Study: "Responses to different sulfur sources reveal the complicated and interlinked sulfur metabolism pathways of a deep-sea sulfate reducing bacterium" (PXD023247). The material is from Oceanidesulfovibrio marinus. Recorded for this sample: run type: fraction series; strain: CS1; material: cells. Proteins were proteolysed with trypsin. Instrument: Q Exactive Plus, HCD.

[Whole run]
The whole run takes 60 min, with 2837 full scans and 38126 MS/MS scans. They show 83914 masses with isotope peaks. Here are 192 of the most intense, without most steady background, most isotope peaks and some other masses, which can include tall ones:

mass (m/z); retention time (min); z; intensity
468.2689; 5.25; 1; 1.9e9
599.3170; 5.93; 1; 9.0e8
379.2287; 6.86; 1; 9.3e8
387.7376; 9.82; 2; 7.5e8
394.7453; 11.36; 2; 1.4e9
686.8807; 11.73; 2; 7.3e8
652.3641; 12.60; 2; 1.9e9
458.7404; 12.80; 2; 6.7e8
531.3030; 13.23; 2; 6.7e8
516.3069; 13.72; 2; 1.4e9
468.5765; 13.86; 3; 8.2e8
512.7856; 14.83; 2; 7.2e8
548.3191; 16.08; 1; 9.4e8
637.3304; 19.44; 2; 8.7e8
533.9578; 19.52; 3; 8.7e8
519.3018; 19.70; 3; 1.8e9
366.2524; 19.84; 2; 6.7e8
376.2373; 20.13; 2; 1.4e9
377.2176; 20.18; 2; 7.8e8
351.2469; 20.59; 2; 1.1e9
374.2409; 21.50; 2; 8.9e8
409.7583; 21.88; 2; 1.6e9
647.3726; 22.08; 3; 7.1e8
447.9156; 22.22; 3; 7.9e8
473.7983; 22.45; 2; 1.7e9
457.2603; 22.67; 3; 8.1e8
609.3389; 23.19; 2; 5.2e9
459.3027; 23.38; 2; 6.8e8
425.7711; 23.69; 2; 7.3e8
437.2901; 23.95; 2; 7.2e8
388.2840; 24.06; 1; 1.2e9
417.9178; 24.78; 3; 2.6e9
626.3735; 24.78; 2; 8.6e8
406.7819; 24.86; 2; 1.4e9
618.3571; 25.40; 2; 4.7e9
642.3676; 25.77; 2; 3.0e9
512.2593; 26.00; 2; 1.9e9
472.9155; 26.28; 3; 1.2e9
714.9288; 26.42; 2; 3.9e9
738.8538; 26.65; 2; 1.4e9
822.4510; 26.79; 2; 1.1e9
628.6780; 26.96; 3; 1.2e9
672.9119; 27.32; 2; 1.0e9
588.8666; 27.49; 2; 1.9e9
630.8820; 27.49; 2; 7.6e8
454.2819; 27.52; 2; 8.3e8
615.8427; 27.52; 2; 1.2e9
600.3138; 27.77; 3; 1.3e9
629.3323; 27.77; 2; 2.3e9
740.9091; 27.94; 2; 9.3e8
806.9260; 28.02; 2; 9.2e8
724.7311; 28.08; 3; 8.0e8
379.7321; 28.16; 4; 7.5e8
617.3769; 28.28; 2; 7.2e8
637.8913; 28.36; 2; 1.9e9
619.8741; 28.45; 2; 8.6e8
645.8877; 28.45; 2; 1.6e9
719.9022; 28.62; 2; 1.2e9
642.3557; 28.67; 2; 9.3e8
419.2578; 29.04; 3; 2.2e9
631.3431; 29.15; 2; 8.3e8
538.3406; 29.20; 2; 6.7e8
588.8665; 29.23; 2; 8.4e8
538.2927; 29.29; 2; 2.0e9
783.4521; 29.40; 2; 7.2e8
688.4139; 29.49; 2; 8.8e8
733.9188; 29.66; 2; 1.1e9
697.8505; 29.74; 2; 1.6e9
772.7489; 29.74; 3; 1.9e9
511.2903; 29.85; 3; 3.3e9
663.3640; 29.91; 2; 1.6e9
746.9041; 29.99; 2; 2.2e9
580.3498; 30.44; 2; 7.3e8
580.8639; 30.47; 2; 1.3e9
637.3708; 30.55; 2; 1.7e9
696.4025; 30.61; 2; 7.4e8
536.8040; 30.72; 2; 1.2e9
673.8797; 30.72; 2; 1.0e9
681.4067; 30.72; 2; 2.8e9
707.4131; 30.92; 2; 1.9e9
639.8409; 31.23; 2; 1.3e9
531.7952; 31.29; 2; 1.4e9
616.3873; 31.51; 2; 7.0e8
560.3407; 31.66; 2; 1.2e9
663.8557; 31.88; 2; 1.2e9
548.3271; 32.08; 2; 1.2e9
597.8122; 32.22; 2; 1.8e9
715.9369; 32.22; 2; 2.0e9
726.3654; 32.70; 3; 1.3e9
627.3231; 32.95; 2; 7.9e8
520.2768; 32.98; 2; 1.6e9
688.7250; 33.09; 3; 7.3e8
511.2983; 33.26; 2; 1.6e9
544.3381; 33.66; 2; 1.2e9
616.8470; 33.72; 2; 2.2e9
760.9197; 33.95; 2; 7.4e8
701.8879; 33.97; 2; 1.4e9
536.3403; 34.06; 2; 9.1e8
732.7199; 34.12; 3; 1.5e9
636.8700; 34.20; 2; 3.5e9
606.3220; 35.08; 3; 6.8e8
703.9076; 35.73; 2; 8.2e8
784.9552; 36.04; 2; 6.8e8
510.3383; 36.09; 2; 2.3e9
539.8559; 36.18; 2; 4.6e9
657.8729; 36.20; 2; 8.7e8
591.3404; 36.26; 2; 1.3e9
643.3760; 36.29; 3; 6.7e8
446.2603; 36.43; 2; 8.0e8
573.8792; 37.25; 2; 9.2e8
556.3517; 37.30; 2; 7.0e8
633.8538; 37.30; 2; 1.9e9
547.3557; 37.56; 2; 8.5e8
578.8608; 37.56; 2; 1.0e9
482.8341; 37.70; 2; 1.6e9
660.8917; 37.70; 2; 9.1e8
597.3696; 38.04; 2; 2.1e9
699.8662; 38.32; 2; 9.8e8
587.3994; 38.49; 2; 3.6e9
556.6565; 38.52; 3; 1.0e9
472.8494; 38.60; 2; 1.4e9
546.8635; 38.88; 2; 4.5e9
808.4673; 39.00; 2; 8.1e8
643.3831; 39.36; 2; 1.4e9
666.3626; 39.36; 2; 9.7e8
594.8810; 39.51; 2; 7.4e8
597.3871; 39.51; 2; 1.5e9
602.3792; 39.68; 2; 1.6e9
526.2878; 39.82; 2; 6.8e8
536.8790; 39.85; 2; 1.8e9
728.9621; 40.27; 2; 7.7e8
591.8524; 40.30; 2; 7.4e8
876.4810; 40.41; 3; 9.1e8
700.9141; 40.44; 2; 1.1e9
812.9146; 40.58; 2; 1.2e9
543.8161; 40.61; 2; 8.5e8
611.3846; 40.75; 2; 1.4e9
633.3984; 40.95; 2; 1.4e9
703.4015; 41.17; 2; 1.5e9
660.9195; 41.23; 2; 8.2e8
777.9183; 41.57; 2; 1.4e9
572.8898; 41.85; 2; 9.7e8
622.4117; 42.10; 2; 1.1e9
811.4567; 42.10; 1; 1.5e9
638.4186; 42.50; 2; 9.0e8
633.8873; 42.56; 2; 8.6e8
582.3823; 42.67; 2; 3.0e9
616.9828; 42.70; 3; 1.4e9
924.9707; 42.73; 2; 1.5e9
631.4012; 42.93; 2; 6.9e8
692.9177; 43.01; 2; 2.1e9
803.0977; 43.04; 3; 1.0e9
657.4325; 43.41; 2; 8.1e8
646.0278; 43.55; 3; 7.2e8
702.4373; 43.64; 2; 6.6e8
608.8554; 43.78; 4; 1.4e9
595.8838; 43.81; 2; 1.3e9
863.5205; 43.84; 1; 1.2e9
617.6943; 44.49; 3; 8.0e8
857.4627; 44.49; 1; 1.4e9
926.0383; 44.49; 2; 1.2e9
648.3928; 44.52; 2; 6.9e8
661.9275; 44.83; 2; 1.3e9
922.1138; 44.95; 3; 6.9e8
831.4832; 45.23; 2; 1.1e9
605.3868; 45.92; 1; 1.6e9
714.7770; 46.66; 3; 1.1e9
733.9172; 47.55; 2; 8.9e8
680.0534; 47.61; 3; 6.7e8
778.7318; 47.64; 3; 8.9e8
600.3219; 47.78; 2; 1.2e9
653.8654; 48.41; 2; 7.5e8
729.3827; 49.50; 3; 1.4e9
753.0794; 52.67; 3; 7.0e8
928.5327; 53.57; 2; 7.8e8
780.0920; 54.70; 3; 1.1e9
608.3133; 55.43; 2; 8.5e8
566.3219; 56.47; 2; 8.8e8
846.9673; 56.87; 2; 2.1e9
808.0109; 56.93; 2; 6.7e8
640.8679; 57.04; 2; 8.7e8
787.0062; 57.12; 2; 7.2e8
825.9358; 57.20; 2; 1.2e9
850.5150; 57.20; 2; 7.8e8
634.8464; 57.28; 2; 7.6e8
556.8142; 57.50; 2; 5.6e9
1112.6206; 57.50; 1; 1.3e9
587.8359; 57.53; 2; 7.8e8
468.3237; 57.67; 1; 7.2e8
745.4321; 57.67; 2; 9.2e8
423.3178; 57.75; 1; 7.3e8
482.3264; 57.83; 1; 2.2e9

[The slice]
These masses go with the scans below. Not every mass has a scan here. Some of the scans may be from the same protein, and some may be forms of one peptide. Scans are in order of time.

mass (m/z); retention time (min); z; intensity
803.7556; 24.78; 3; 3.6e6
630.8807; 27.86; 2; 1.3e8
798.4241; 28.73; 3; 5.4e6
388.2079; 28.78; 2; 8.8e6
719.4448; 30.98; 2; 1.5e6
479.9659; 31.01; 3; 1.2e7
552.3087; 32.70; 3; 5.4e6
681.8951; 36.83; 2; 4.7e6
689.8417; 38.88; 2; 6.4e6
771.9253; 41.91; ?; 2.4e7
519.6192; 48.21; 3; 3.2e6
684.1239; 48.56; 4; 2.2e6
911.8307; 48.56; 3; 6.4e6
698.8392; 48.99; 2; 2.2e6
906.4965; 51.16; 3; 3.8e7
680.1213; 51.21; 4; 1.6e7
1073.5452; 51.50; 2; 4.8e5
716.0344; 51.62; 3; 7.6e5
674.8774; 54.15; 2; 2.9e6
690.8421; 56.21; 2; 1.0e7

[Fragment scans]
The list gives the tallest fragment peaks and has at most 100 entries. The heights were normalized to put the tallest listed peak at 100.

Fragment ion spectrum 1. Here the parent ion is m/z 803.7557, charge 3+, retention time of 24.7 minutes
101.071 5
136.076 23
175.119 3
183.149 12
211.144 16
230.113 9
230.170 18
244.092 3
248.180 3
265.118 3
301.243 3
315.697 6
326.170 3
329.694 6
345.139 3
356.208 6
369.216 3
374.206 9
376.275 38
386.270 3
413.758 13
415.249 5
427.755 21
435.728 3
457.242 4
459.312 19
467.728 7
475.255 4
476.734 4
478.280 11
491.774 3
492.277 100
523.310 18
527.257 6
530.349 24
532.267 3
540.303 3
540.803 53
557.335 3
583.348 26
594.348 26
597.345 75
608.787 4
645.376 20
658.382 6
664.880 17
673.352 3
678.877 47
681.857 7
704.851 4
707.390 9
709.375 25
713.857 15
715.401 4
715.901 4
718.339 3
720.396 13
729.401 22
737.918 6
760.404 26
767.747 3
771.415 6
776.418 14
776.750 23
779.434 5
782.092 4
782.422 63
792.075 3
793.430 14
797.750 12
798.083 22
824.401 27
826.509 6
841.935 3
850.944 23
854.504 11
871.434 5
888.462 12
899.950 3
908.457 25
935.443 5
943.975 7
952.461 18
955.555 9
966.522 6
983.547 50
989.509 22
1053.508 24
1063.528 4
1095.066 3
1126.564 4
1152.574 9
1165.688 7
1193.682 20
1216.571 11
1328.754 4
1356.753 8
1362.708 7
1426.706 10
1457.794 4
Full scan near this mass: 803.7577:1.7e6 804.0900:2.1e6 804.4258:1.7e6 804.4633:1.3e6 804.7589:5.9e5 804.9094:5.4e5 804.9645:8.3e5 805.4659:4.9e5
Proposed peptide: [TMT6plex]-RGNTPVEPLYTQDDAM[Oxidation]K[TMT6plex]
How sure: 99%
Labelled peaks:
  492.277 b7 2+
  597.345 b9 2+
  782.422 parent-CH4SO 3+
  540.803 b8 2+
  983.547 b7
  678.877 b10 2+
  376.275 y1
  824.401 y5
  760.404 y5-CH4SO
  594.348 y3
  709.375 y4
  908.457 b14 2+
  530.349 y3-CH4SO
  1053.508 y7
  850.944 b13 2+
  136.076 imm Y
  798.083 parent-NH3 3+
  989.509 y7-CH4SO
  729.401 b11 2+
  427.755 b6 2+
  645.376 y4-CH4SO
  1193.682 b9
  459.312 y2-CH4SO
  523.310 y2
  952.461 y6
  230.170 tag ion
  211.144 int PL
  713.857 y10 2+
  793.430 b12 2+
  720.396 b11-H2O 2+
  888.462 y6-CH4SO
  183.149 int PL-CO
  797.750 parent-H2O 3+
  854.504 b6
  1216.571 y8
  1426.706 y10
  230.113 int TQ
  374.206 int PLY
  1152.574 y8-CH4SO
  955.555 a7
  1356.753 b10
  943.975 b15 2+
  467.728 y6-H2O 2+
  1362.708 y10-CH4SO
  681.857 y10-CH4SO 2+
  1165.688 a9
  826.509 a6
  329.694 b4 2+
  658.382 b4
  527.257 y7 2+
  966.522 b7-NH3
  101.071 imm Q
  1328.754 a10
  476.734 y6 2+
  475.255 int PLYT
  704.851 y10-H2O 2+
  1457.794 b11
  608.787 y8 2+
  718.339 int PLYTQD
  326.170 int PVE
  899.950 b14-NH3 2+
  345.139 int TQD
  386.270 b1
  540.303 b3-NH3
  265.118 int YT
  841.935 b13-H2O 2+
  557.335 b3
  369.216 b5-H2O 2+
  244.092 int QD

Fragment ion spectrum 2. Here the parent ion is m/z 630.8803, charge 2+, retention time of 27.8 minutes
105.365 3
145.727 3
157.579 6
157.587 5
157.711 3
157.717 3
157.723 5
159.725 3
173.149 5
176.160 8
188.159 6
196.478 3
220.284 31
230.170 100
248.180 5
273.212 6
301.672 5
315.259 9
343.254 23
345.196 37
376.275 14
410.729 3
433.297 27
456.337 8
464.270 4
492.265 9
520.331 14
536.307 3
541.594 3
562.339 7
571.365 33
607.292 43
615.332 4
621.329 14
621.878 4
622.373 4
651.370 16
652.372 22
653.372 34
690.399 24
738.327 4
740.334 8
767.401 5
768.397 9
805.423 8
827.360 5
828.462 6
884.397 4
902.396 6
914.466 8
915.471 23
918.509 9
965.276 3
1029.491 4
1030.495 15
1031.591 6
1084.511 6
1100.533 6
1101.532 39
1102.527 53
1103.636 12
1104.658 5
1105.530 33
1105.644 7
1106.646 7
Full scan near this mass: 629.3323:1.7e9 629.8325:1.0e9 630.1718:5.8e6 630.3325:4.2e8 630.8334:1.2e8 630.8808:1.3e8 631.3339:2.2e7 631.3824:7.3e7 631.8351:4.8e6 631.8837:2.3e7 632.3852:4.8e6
Proposed peptide: [TMT6plex]-LLDQEGK[TMT6plex]
How sure: 99%
Labelled peaks:
  230.170 tag ion
  571.365 b3
  433.297 y2
  690.399 y4
  343.254 b1
  376.275 y1
  918.509 y6
  315.259 a1
  456.337 b2
  805.423 y5
  562.339 y3
  828.462 b5
  622.373 parent-NH3 2+
  621.878 parent-H2O 2+

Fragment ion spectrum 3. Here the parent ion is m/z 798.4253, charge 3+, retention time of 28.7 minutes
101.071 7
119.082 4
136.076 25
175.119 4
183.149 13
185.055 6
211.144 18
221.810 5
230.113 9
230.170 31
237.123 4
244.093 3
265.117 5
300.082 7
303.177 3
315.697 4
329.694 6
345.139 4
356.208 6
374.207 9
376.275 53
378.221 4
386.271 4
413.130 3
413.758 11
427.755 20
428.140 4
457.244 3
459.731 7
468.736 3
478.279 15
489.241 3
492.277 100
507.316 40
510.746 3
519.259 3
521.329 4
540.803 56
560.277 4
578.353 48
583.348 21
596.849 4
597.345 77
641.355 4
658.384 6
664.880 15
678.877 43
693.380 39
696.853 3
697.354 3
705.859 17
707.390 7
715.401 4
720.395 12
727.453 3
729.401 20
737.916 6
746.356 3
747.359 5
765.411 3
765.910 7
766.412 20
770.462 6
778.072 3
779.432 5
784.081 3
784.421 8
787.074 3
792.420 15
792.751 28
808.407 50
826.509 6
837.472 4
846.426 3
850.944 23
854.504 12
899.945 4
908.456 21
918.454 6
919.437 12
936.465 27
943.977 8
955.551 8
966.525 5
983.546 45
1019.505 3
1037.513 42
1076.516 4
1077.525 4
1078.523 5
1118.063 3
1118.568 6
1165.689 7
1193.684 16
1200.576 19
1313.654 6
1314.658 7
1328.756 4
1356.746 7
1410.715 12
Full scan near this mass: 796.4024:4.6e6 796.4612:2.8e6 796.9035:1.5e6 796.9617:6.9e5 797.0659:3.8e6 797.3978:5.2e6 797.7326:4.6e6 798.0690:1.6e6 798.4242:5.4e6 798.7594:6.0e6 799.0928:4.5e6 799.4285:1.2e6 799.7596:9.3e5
Compared with scan 1, the neutral mass is about 15.99 Da lighter. Shared peaks include scan 1's b9 2+, b10, b10 2+, b11 2+, b13 2+, b14 2+, b15 2+ and y1. Shifted by that mass: scan 1's y2 to 507.316, y3 to 578.353, y4 to 693.380, y5 to 808.407, y6 to 936.465.
Proposed peptide: [TMT6plex]-RGNTPVEPLYTQDDAMK[TMT6plex]
How sure: 99%
Labelled peaks:
  492.277 b7 2+
  597.345 b9 2+
  540.803 b8 2+
  376.275 y1
  808.407 y5
  578.353 y3
  983.546 b7
  678.877 b10 2+
  1037.513 y7
  507.316 y2
  693.380 y4
  230.170 tag ion
  792.751 parent-NH3 3+
  936.465 y6
  136.076 imm Y
  850.944 b13 2+
  908.456 b14 2+
  729.401 b11 2+
  427.755 b6 2+
  1200.576 y8
  211.144 int PL
  705.859 y10 2+
  1193.684 b9
  792.420 parent-H2O 3+
  183.149 int PL-CO
  854.504 b6
  1410.715 y10
  720.395 b11-H2O 2+
  919.437 y6-NH3
  374.207 int PLY
  230.113 int TQ
  784.421 b12-H2O 2+
  955.551 a7
  943.977 b15 2+
  1165.689 a9
  1356.746 b10
  1314.658 y9 M+1
  459.731 y6-H2O 2+
  101.071 imm Q
  826.509 a6
  1313.654 y9
  918.454 y6-H2O
  658.384 b4
  329.694 b4 2+
  966.525 b7-NH3
  265.117 int YT
  237.123 int YT-CO
  837.472 b6-NH3
  378.221 b5 2+
  899.945 b14-NH3 2+
  1328.756 a10
  641.355 b4-NH3
  345.139 int TQD
  386.271 b1
  1019.505 y7-H2O
  519.259 y7 2+
  468.736 y6 2+
  244.093 int QD
  697.354 y10-NH3 2+
  696.853 y10-H2O 2+
  510.746 y7-NH3 2+

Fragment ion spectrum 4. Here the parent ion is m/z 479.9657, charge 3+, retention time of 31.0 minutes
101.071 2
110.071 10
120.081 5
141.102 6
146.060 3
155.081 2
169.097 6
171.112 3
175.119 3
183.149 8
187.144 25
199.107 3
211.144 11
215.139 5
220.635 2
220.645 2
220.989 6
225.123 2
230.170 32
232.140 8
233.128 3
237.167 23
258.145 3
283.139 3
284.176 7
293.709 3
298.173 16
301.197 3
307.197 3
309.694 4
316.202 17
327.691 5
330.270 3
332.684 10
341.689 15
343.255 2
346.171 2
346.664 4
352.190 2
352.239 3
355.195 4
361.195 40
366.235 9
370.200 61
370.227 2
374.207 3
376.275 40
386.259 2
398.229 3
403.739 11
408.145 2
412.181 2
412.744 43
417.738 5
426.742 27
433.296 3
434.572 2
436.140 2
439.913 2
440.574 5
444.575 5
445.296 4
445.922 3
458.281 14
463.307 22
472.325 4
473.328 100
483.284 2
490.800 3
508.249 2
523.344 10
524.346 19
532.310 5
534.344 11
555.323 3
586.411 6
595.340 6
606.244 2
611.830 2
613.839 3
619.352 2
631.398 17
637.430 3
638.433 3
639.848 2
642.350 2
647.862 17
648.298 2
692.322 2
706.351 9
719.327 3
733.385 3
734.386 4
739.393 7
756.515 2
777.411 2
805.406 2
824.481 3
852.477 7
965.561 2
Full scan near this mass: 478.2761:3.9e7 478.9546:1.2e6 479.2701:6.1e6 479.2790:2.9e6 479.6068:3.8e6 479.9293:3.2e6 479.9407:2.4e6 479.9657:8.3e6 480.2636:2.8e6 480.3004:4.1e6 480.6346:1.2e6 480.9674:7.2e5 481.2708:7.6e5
Proposed peptide: [TMT6plex]-IDHSGLLPK[TMT6plex]
How sure: 99%
Labelled peaks:
  473.328 y2
  370.200 b5 2+
  361.195 b5-H2O 2+
  376.275 y1
  230.170 tag ion
  426.742 b6 2+
  237.167 y2 2+
  298.173 b3 2+
  341.689 b4 2+
  458.281 b2
  211.144 int LP
  332.684 b4-H2O 2+
  110.071 imm H
  183.149 int LP-CO
  739.393 b5
  852.477 b6
  595.340 b3
  586.411 y3
  417.738 b6-H2O 2+
  258.145 int SGL
  171.112 int GL
  293.709 y3 2+
  824.481 a6
  756.515 y5
  483.284 b7 2+
  965.561 b7
  343.255 b1

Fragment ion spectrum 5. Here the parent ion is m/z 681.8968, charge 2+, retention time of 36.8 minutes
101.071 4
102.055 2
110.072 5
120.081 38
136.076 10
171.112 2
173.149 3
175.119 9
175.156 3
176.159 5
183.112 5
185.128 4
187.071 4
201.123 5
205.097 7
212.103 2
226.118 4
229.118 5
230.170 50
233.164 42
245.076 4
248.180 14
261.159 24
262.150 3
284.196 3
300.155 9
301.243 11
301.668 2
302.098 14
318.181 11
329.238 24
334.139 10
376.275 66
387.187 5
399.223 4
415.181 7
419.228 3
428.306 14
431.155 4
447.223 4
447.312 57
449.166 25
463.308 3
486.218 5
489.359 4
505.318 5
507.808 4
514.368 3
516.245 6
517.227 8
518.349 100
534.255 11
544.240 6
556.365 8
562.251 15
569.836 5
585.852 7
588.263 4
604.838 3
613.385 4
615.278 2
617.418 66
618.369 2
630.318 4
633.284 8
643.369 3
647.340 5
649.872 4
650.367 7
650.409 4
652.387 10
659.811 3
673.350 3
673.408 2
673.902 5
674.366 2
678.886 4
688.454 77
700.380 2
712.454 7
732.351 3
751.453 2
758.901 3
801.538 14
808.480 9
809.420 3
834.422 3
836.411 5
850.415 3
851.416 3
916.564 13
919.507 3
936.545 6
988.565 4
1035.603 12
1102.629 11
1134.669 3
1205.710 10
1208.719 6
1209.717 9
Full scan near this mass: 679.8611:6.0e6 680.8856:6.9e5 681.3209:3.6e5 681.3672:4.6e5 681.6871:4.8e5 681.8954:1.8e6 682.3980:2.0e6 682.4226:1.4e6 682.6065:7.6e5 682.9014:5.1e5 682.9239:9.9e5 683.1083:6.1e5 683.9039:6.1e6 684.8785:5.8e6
Proposed peptide: IFGEDIAVAAK[TMT6plex]
How sure: 99%
Labelled peaks:
  518.349 y3
  688.454 y5
  617.418 y4
  376.275 y1
  447.312 y2
  230.170 tag ion
  233.164 a2
  120.081 imm F
  449.166 int FGED
  261.159 b2
  562.251 b5
  801.538 y6
  302.098 int GED
  916.564 y7
  318.181 b3
  534.255 a5
  1102.629 y9
  334.139 int FGE
  300.155 int DIA
  415.181 int GEDI
  205.097 int FG
  544.240 b5-H2O
  201.123 int DI-CO
  229.118 int DI
  185.128 int IA
  447.223 b4
  187.071 int GE
  399.223 int DIAV
  245.076 int ED
  419.228 a4
  284.196 int IAV
  102.055 imm E
  171.112 int AV

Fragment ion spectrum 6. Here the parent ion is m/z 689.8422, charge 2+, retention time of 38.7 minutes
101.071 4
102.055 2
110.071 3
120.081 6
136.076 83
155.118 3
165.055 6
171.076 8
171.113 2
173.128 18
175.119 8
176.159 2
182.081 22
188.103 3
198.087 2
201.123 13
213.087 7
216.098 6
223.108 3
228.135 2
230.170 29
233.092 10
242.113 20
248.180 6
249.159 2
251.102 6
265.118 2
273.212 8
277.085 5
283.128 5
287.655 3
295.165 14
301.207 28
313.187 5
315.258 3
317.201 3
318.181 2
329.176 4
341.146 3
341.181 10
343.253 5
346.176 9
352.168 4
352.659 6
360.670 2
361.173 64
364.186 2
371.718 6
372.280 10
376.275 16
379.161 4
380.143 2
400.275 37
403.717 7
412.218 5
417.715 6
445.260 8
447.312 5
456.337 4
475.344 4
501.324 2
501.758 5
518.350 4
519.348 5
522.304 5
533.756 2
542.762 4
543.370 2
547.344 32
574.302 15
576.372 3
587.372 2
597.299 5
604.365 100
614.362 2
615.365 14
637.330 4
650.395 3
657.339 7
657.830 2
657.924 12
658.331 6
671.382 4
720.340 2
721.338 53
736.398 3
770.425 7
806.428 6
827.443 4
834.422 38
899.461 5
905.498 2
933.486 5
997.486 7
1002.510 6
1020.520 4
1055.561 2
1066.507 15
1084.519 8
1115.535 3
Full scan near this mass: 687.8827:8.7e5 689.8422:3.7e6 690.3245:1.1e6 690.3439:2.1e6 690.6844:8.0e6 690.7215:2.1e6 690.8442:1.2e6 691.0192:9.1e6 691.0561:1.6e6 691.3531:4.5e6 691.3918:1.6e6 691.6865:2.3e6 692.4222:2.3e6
Proposed peptide: [TMT6plex]-SQEM[Oxidation]IYSLY
How sure: 99%
Labelled peaks:
  136.076 imm Y
  721.338 b4
  834.422 b5
  230.170 tag ion
  182.081 y1
  1066.507 b7-H2O
  574.302 b3
  295.165 y2
  1084.519 b7
  445.260 b2
  997.486 b6
  657.339 b4-CH4SO
  770.425 b5-CH4SO
  806.428 a5
  933.486 b6-CH4SO
  1020.520 b7-CH4SO
  101.071 imm Q
  317.201 b1
  364.186 y3-H2O
  102.055 imm E

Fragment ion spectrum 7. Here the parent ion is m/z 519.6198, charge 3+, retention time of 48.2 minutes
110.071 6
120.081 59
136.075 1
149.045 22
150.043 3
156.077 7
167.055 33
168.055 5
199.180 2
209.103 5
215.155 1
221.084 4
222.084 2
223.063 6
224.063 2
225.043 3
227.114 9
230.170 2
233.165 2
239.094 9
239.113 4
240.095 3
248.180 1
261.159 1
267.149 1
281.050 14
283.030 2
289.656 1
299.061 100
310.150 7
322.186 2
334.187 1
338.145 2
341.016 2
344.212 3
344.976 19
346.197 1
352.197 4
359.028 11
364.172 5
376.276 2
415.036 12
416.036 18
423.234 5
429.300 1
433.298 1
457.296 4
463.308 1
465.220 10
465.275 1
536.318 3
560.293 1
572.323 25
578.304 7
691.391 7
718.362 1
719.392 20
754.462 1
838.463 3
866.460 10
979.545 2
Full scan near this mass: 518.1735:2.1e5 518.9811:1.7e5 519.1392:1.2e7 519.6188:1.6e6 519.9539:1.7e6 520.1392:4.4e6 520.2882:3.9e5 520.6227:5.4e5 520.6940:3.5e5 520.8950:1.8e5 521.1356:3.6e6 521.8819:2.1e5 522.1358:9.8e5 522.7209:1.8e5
Proposed peptide: [TMT6plex]-NIDFFLITHAH
How sure: 99%
Labelled peaks:
  120.081 imm F
  572.323 b3
  719.392 b4
  465.220 y4
  866.460 b5
  227.114 y2
  578.304 y5
  691.391 y6
  310.150 int THA
  156.077 y1
  110.071 imm H
  209.103 y2-H2O
  423.234 int ITHA
  364.172 y3
  457.296 b2
  352.197 int ITH
  344.212 b1
  838.463 y7
  979.545 b6
  230.170 tag ion
  560.293 y5-H2O
  289.656 y5 2+
  429.300 a2
  334.187 int ITH-H2O
  346.197 y6 2+

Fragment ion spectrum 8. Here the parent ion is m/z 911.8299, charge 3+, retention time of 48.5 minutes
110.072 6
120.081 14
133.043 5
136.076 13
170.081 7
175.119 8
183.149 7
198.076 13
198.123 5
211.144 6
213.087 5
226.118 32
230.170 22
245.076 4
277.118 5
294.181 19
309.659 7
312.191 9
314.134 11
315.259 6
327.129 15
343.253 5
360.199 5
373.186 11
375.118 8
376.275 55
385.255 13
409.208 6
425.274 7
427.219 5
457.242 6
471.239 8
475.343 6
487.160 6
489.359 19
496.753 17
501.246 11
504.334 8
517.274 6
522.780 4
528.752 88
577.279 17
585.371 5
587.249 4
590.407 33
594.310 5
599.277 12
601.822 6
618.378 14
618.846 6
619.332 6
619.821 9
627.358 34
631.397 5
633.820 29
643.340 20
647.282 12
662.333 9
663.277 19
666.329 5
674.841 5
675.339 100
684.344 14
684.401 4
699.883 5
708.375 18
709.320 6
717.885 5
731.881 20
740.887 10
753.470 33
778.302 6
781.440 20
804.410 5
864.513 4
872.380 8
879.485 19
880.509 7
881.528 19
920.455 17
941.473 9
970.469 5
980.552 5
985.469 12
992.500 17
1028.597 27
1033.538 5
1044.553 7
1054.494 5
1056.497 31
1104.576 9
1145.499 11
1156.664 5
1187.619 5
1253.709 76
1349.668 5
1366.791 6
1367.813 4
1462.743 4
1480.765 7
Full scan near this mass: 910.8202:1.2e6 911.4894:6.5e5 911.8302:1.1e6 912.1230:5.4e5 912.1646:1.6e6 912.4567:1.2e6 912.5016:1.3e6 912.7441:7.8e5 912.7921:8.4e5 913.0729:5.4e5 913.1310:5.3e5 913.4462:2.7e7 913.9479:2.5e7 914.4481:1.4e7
Proposed peptide: [TMT6plex]-IM[Oxidation]EQGHDPLTLPQFQYTLK[TMT6plex]
How sure: 99%
Labelled peaks:
  675.339 b10-H2O 2+
  528.752 b7 2+
  1253.709 y8
  376.275 y1
  627.358 y8 2+
  590.407 y3
  753.470 y4
  226.118 int PQ
  1056.497 b7
  633.820 b9 2+
  1028.597 y6
  230.170 tag ion
  731.881 b11-H2O 2+
  489.359 y2
  294.181 int PLT-H2O
  881.528 y5
  577.279 b8 2+
  992.500 b7-CH4SO
  684.344 b10 2+
  120.081 imm F
  136.076 imm Y
  373.186 int PQF
  501.246 int PQFQ
  740.887 b11 2+
  941.473 b6
  312.191 int PLT
  471.239 b6 2+
  425.274 int PLTL
  1480.765 b11
  183.149 int PL-CO
  618.846 y8-NH3 2+
  211.144 int PL
  110.072 imm H
  619.332 b3
  315.259 a1
  1366.791 y9
  1156.664 y7
  804.410 b5
  198.123 int PQ-CO
  343.253 b1
  213.087 int DP
  427.219 int DPLT
  1349.668 b10-H2O
  1462.743 b11-H2O

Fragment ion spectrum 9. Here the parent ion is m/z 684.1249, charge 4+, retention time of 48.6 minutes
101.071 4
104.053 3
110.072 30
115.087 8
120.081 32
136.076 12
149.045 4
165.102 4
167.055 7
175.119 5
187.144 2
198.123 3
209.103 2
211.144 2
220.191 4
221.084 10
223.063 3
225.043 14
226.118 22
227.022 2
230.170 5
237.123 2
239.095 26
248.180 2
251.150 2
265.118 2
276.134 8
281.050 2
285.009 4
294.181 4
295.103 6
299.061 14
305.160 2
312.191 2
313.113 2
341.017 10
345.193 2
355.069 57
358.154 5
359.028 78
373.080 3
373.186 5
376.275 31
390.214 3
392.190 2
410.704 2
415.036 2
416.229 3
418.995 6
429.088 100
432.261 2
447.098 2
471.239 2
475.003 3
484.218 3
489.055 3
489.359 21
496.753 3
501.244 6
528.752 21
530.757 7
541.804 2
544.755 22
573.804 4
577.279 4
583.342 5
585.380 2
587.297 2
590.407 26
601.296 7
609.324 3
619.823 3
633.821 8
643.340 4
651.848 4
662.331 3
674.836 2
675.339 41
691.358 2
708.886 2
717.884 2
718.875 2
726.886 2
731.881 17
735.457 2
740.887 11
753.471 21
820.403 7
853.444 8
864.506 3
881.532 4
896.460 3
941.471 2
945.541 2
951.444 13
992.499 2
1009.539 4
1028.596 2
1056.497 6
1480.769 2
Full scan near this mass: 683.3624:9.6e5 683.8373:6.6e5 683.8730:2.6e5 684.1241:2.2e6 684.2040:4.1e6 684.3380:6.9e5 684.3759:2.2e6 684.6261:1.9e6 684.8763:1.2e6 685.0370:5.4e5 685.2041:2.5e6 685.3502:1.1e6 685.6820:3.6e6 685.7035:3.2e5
Same neutral mass as scan 8, at another charge and at about the same time. The peaks in common include that scan's b11, b11 2+, y1, y2, y3, y4, y5 and y6.
Proposed peptide: [TMT6plex]-IM[Oxidation]EQGHDPLTLPQFQYTLK[TMT6plex]
How sure: 99%
Labelled peaks:
  675.339 b10-H2O 2+
  120.081 imm F
  376.275 y1
  110.072 imm H
  590.407 y3
  489.359 y2
  753.471 y4
  528.752 b7 2+
  731.881 b11-H2O 2+
  136.076 imm Y
  740.887 b11 2+
  633.821 b9 2+
  853.444 b13 2+
  1056.497 b7
  501.244 int PQFQ
  230.170 tag ion
  373.186 int PQF
  294.181 int PLT-H2O
  101.071 imm Q
  881.532 y5
  577.279 b8 2+
  864.506 y5-NH3
  104.053 imm M
  1028.596 y6
  992.499 b7-CH4SO
  1480.769 b11
  735.457 y4-H2O
  471.239 b6 2+
  432.261 y5-H2O 2+
  312.191 int PLT
  941.471 b6

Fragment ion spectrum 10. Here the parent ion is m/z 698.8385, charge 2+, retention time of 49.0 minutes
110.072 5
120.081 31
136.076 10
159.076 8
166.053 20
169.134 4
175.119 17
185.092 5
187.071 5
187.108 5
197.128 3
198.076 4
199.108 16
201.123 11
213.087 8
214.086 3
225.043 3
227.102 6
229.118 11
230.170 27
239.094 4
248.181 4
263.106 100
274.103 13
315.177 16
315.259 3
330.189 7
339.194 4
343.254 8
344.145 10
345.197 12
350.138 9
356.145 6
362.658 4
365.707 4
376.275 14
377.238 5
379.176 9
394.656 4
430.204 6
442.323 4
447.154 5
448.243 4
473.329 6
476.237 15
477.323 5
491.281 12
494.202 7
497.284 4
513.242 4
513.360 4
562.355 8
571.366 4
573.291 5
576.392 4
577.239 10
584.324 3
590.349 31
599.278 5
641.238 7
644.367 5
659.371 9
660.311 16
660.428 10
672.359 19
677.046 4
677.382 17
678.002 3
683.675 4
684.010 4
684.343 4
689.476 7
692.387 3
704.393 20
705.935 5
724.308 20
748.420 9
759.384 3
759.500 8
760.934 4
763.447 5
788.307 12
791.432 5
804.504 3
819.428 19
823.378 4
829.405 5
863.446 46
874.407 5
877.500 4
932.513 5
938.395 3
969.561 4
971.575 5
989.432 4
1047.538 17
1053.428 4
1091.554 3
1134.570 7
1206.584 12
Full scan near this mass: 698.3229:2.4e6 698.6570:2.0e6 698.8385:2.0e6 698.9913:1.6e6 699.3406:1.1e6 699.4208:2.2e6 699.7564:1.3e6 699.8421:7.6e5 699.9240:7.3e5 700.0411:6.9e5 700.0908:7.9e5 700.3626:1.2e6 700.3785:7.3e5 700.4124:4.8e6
Proposed peptide: [TMT6plex]-DMPVFLDSPM[Oxidation]
How sure: 99%
Labelled peaks:
  263.106 y2
  120.081 imm F
  230.170 tag ion
  166.053 y1
  672.359 b4
  819.428 b5
  1047.538 b7
  199.108 y2-CH4SO
  476.237 b2
  345.197 b1
  350.138 y3
  1134.570 b8
  932.513 b6
  791.432 a5
  644.367 a4
  447.154 y4-H2O
  573.291 b3
  448.243 a2

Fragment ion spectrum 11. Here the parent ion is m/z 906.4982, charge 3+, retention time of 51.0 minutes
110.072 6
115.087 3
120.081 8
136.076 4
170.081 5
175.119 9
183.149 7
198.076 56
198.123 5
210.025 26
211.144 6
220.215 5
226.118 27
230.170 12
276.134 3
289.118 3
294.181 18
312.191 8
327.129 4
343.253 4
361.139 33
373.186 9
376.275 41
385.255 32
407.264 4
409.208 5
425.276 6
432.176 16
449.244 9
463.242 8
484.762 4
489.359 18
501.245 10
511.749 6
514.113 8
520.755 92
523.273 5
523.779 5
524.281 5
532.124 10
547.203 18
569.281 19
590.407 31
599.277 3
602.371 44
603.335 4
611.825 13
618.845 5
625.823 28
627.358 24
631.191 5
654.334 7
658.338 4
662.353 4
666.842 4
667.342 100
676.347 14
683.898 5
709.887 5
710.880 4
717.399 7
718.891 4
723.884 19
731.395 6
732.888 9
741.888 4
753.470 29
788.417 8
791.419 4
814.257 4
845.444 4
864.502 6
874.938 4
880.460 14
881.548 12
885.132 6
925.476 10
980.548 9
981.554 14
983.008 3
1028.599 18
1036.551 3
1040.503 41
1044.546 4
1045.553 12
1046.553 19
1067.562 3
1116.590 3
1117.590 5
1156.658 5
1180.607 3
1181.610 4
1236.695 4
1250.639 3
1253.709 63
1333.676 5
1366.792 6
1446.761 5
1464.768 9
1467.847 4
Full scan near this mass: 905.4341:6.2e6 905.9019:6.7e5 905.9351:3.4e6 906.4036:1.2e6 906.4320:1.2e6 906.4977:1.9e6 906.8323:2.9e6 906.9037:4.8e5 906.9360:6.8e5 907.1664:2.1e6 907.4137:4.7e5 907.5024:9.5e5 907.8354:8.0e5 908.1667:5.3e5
Relative to scan 8, this peptide measures about 16.00 Da lighter. Recurring here: scan 8's y2, y3, y4, y6, y7, y8, y8 2+ and y9. Shifted by that mass, divided by the ion's charge: that scan's b3 to 603.335, b5 to 788.417, b6 to 925.476, b6 2+ to 463.242, b7 to 1040.503.
Proposed peptide: [TMT6plex]-IMEQGHDPLTLPQFQYTLK[TMT6plex]
How sure: 99%
Labelled peaks:
  667.342 b10-H2O 2+
  520.755 b7 2+
  1253.709 y8
  376.275 y1
  1040.503 b7
  590.407 y3
  753.470 y4
  625.823 b9 2+
  226.118 int PQ
  627.358 y8 2+
  569.281 b8 2+
  723.884 b11-H2O 2+
  1028.599 y6
  294.181 int PLT-H2O
  489.359 y2
  676.347 b10 2+
  230.170 tag ion
  925.476 b6
  501.245 int PQFQ
  1464.768 b11
  373.186 int PQF
  732.888 b11 2+
  312.191 int PLT
  463.242 b6 2+
  788.417 b5
  120.081 imm F
  183.149 int PL-CO
  110.072 imm H
  731.395 b4
  1366.792 y9
  511.749 b7-H2O 2+
  425.276 int PLTL
  864.502 y5-NH3
  211.144 int PL
  1446.761 b11-H2O
  1156.658 y7
  618.845 y8-NH3 2+
  1333.676 b10-H2O
  198.123 int PQ-CO
  683.898 y9 2+
  845.444 b13 2+
  136.076 imm Y
  343.253 b1
  1467.847 y10
  603.335 b3
  276.134 int QF
  983.008 b15 2+
  1250.639 b9

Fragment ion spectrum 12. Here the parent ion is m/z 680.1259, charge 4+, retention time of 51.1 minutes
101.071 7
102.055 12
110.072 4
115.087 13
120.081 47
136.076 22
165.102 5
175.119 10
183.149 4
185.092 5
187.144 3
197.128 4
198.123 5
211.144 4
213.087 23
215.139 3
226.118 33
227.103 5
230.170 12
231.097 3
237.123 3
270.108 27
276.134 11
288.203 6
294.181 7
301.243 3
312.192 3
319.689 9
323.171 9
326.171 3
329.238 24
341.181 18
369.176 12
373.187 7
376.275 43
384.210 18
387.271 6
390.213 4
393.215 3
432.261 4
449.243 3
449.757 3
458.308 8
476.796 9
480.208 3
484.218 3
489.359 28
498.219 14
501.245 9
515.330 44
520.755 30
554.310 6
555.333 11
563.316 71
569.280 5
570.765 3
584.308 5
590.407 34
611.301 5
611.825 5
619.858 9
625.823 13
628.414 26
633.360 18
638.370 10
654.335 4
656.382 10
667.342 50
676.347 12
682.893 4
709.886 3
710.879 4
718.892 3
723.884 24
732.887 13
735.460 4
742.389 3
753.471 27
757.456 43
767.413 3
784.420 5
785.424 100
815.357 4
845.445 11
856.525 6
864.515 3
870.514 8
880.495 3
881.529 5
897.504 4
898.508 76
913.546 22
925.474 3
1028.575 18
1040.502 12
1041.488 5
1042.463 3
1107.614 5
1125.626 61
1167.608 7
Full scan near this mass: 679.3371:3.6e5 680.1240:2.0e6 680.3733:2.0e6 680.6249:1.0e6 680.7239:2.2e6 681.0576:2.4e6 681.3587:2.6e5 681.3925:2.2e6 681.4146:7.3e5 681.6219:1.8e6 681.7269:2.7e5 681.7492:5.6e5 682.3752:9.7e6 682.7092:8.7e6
The same neutral mass as scan 11, in a different charge state and at about the same time. Shared peaks include scan 11's b9 2+, b10 2+, b11 2+, b13 2+, y1, y2, y3 and y4.
Proposed peptide: [TMT6plex]-IMEQGHDPLTLPQFQYTLK[TMT6plex]
How sure: 99%
Labelled peaks:
  667.342 b10-H2O 2+
  120.081 imm F
  376.275 y1
  590.407 y3
  520.755 b7 2+
  489.359 y2
  753.471 y4
  723.884 b11-H2O 2+
  136.076 imm Y
  625.823 b9 2+
  732.887 b11 2+
  676.347 b10 2+
  102.055 imm E
  1040.502 b7
  230.170 tag ion
  845.445 b13 2+
  501.245 int PQFQ
  373.187 int PQF
  294.181 int PLT-H2O
  101.071 imm Q
  881.529 y5
  569.280 b8 2+
  432.261 y5-H2O 2+
  735.460 y4-H2O
  110.072 imm H
  326.171 int DPL
  925.474 b6
  312.192 int PLT

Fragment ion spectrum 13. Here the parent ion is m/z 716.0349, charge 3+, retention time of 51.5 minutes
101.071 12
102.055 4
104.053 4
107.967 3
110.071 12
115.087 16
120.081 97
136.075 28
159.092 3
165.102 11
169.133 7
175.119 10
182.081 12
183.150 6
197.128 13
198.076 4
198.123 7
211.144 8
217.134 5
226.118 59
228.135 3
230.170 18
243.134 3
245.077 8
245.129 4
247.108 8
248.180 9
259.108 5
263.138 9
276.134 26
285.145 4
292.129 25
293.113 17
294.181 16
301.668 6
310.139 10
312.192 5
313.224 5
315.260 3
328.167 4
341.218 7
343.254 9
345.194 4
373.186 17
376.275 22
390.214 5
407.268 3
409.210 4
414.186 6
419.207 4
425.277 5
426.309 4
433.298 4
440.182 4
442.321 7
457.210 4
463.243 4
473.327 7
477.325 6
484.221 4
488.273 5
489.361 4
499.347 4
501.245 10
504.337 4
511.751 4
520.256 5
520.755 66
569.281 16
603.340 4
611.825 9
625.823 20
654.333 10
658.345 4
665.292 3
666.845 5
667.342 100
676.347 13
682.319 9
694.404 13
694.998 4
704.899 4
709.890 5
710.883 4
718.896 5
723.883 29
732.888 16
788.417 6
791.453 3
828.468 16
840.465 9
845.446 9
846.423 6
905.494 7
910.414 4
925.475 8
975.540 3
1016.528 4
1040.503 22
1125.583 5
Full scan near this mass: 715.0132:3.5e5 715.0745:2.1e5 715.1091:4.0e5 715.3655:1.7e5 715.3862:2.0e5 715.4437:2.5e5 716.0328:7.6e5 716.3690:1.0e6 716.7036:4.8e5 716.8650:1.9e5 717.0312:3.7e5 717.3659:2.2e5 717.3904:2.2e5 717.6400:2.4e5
Compared with scan 11, this peptide measures about 571.39 Da lighter. The peaks in common include that scan's b6 2+, b7, b7 2+, b8 2+, b9 2+, b10 2+, b11 2+ and b13 2+. Moved by the same mass: scan 11's y4 to 182.081 (y1 here), y6 to 457.210 (y3 here), y8 to 682.319 (y5 here).
Proposed peptide: [TMT6plex]-IMEQGHDPLTLPQFQY
How sure: 99%
Labelled peaks:
  667.342 b10-H2O 2+
  120.081 imm F
  520.755 b7 2+
  226.118 int PQ
  723.883 b11-H2O 2+
  136.075 imm Y
  276.134 int QF
  292.129 y2-H2O
  1040.503 b7
  625.823 b9 2+
  230.170 tag ion
  293.113 y2-NH3
  373.186 int PQF
  569.281 b8 2+
  732.888 b11 2+
  294.181 int PLT-H2O
  676.347 b10 2+
  110.071 imm H
  182.081 y1
  101.071 imm Q
  310.139 y2
  501.245 int PQFQ
  343.254 b1
  682.319 y5
  845.446 b13 2+
  211.144 int PL
  925.475 b6
  198.123 int PQ-CO
  788.417 b5
  183.150 int PL-CO
  425.277 int PLTL
  312.192 int PLT
  104.053 imm M
  463.243 b6 2+
  603.340 b3
  457.210 y3
  511.751 b7-H2O 2+
  440.182 y3-NH3
  102.055 imm E
  665.292 y5-NH3
  315.260 a1

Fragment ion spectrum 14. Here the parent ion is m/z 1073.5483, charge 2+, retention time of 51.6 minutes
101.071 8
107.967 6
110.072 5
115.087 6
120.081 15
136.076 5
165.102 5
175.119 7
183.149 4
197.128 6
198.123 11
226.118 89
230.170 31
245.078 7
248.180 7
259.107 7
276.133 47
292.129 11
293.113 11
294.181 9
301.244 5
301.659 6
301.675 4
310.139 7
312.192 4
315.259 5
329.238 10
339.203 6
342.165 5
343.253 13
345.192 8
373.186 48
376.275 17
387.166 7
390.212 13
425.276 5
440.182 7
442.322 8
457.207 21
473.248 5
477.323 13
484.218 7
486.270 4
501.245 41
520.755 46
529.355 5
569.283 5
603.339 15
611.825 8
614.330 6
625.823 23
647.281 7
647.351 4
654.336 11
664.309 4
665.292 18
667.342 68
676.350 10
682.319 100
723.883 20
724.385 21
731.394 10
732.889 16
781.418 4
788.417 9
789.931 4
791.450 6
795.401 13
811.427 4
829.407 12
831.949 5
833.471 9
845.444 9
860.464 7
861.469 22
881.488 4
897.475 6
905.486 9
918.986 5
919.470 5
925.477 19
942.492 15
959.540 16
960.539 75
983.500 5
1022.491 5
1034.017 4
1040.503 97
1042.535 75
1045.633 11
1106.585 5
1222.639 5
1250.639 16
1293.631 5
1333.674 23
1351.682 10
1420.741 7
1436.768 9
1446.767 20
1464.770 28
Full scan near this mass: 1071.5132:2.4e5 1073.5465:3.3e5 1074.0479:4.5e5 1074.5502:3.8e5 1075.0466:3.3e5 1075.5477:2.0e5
The same neutral mass as scan 13, in a different charge state and at about the same time. Recurring here: that scan's b8 2+, b9 2+, b10 2+, b11 2+, b13 2+, y2, y3 and y5.
Proposed peptide: [TMT6plex]-IMEQGHDPLTLPQFQY
How sure: 99%
Labelled peaks:
  682.319 y5
  1040.503 b7
  226.118 int PQ
  667.342 b10-H2O 2+
  373.186 int PQF
  276.133 int QF
  501.245 int PQFQ
  230.170 tag ion
  1464.770 b11
  625.823 b9 2+
  1333.674 b10-H2O
  724.385 b11-NH3 2+
  457.207 y3
  723.883 b11-H2O 2+
  1446.767 b11-H2O
  925.477 b6
  665.292 y5-NH3
  1250.639 b9
  732.889 b11 2+
  603.339 b3
  120.081 imm F
  343.253 b1
  795.401 y6
  292.129 y2-H2O
  293.113 y2-NH3
  198.123 int PQ-CO
  731.394 b4
  676.350 b10 2+
  1351.682 b10
  845.444 b13 2+
  788.417 b5
  1436.768 a11
  294.181 int PLT-H2O
  101.071 imm Q
  440.182 y3-NH3
  310.139 y2
  897.475 a6
  339.203 int LPQ
  315.259 a1
  1222.639 a9
  136.076 imm Y
  569.283 b8 2+
  1106.585 y9
  1022.491 b7-H2O
  918.986 b14 2+
  110.072 imm H
  425.276 int PLTL
  486.270 int LPQF
  781.418 b12 2+
  312.192 int PLT

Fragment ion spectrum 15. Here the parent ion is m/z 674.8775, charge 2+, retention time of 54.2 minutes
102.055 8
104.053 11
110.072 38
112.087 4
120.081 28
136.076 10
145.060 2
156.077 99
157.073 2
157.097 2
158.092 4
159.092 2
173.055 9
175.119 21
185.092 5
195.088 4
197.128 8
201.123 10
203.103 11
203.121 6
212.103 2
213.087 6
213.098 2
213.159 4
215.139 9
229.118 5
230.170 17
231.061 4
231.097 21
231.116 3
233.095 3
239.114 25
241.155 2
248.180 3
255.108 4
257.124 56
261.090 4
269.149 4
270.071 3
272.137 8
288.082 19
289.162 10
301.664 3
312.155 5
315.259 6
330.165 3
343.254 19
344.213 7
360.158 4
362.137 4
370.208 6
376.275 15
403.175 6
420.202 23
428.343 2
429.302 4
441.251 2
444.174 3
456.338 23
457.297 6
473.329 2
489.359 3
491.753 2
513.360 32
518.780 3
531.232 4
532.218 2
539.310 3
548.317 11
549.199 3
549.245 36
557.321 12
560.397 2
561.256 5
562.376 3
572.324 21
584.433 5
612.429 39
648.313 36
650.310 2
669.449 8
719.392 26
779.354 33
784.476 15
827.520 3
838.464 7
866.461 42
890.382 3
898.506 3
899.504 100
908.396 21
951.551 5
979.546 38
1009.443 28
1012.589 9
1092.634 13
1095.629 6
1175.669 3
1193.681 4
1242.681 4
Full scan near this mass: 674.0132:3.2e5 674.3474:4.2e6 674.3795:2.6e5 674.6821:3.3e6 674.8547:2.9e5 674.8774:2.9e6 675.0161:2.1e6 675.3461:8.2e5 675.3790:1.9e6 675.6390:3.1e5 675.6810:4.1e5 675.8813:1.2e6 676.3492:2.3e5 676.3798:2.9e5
Compared with scan 7, the neutral mass is about 208.10 Da lighter. The peaks in common include scan 7's b1, b2, b3, b4, b5, b6 and y1. Moved by the same mass: scan 7's y4 to 257.124 (y2 here), y5 to 370.208 (y3 here).
Proposed peptide: [TMT6plex]-NIDFFLITH
How sure: 99%
Labelled peaks:
  156.077 y1
  257.124 y2
  866.461 b5
  979.546 b6
  110.072 imm H
  120.081 imm F
  719.392 b4
  239.114 y2-H2O
  572.324 b3
  230.170 tag ion
  1092.634 b7
  344.213 b1
  838.464 a5
  370.208 y3
  457.297 b2
  951.551 a6
  1193.681 b8
  429.302 a2
  1175.669 b8-H2O

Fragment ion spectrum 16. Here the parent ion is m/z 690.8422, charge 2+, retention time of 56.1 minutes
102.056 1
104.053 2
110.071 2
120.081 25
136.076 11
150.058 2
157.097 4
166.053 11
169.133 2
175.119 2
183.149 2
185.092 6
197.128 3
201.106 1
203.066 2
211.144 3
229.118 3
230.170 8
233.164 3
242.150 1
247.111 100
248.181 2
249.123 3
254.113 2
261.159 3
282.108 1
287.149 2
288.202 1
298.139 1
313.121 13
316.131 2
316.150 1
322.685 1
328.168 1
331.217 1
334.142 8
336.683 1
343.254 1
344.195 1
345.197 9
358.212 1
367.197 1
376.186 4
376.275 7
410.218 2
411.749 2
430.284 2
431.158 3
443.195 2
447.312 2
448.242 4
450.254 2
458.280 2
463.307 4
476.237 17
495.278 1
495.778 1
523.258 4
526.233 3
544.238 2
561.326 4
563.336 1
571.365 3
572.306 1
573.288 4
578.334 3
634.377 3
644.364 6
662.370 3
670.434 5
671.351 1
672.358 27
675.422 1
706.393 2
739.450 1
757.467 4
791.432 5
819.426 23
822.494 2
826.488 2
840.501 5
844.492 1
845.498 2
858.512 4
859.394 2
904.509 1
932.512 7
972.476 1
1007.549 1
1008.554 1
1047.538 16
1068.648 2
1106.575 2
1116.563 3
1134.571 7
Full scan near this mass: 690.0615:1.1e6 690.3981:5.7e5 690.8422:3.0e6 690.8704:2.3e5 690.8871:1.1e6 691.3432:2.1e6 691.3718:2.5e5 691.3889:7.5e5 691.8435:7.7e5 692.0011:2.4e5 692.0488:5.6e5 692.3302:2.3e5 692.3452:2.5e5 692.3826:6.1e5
Relative to scan 10, this peptide measures about 15.99 Da lighter. The peaks in common include that scan's b1, b2, b3, b4, b5, b6, b7 and b8. Moved by the same mass: scan 10's y1 to 150.058, y2 to 247.111, y3 to 334.142.
Proposed peptide: [TMT6plex]-DMPVFLDSPM
How sure: 99%
Labelled peaks:
  247.111 y2
  672.358 b4
  120.081 imm F
  819.426 b5
  476.237 b2
  1047.538 b7
  345.197 b1
  334.142 y3
  230.170 tag ion
  1134.571 b8
  932.512 b6
  185.092 int SP
  644.364 a4
  791.432 a5
  573.288 b3
  376.186 int FLD
  448.242 a2
  157.097 int SP-CO
  233.164 int FL-CO
  1116.563 b8-H2O
  197.128 int PV
  261.159 int FL
  229.118 int LD
  431.158 y4-H2O
  150.058 y1
  1106.575 a8
  169.133 int PV-CO
  316.131 y3-H2O
  203.066 int DS
  544.238 y5-H2O
  104.053 imm M
  298.139 int LDS-H2O
  344.195 int PVF
  316.150 int LDS
  328.168 int MPV
  572.306 int PVFLD

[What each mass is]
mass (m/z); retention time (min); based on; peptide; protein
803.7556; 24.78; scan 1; [TMT6plex]-RGNTPVEPLYTQDDAM[Oxidation]K[TMT6plex]; MBL fold metallo-hydrolase (A0A6P1ZHB3)
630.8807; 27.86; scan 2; [TMT6plex]-LLDQEGK[TMT6plex]; MBL fold metallo-hydrolase (A0A6P1ZHB3)
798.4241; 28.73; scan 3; [TMT6plex]-RGNTPVEPLYTQDDAMK[TMT6plex]; MBL fold metallo-hydrolase (A0A6P1ZHB3)
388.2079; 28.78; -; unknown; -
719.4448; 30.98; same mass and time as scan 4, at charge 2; [TMT6plex]-IDHSGLLPK[TMT6plex]; MBL fold metallo-hydrolase (A0A6P1ZHB3)
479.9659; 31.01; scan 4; [TMT6plex]-IDHSGLLPK[TMT6plex]; MBL fold metallo-hydrolase (A0A6P1ZHB3)
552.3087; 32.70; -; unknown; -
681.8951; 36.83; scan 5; IFGEDIAVAAK[TMT6plex]; MBL fold metallo-hydrolase (A0A6P1ZHB3)
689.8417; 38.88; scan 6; [TMT6plex]-SQEM[Oxidation]IYSLY; MBL fold metallo-hydrolase (A0A6P1ZHB3)
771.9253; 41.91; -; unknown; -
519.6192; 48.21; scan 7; [TMT6plex]-NIDFFLITHAH; MBL fold metallo-hydrolase (A0A6P1ZHB3)
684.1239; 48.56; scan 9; [TMT6plex]-IM[Oxidation]EQGHDPLTLPQFQYTLK[TMT6plex]; MBL fold metallo-hydrolase (A0A6P1ZHB3)
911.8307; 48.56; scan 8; [TMT6plex]-IM[Oxidation]EQGHDPLTLPQFQYTLK[TMT6plex]; MBL fold metallo-hydrolase (A0A6P1ZHB3)
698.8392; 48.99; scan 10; [TMT6plex]-DMPVFLDSPM[Oxidation]; MBL fold metallo-hydrolase (A0A6P1ZHB3)
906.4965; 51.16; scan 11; [TMT6plex]-IMEQGHDPLTLPQFQYTLK[TMT6plex]; MBL fold metallo-hydrolase (A0A6P1ZHB3)
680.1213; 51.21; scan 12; [TMT6plex]-IMEQGHDPLTLPQFQYTLK[TMT6plex]; MBL fold metallo-hydrolase (A0A6P1ZHB3)
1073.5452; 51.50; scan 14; [TMT6plex]-IMEQGHDPLTLPQFQY; MBL fold metallo-hydrolase (A0A6P1ZHB3)
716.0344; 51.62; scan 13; [TMT6plex]-IMEQGHDPLTLPQFQY; MBL fold metallo-hydrolase (A0A6P1ZHB3)
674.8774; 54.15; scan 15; [TMT6plex]-NIDFFLITH; MBL fold metallo-hydrolase (A0A6P1ZHB3)
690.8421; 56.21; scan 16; [TMT6plex]-DMPVFLDSPM; MBL fold metallo-hydrolase (A0A6P1ZHB3)

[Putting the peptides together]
- Scans 1, 2, 3, 4, 5, 6, 7, 8, 9, 10, 11, 12, 13, 14, 15 and 16: 10 peptides of MBL fold metallo-hydrolase (DQK91_08175, A0A6P1ZHB3). These scans cover residues 53-72, 117-133, 263-278, 282-291, 313-331 and 398-408 of its 545 residues.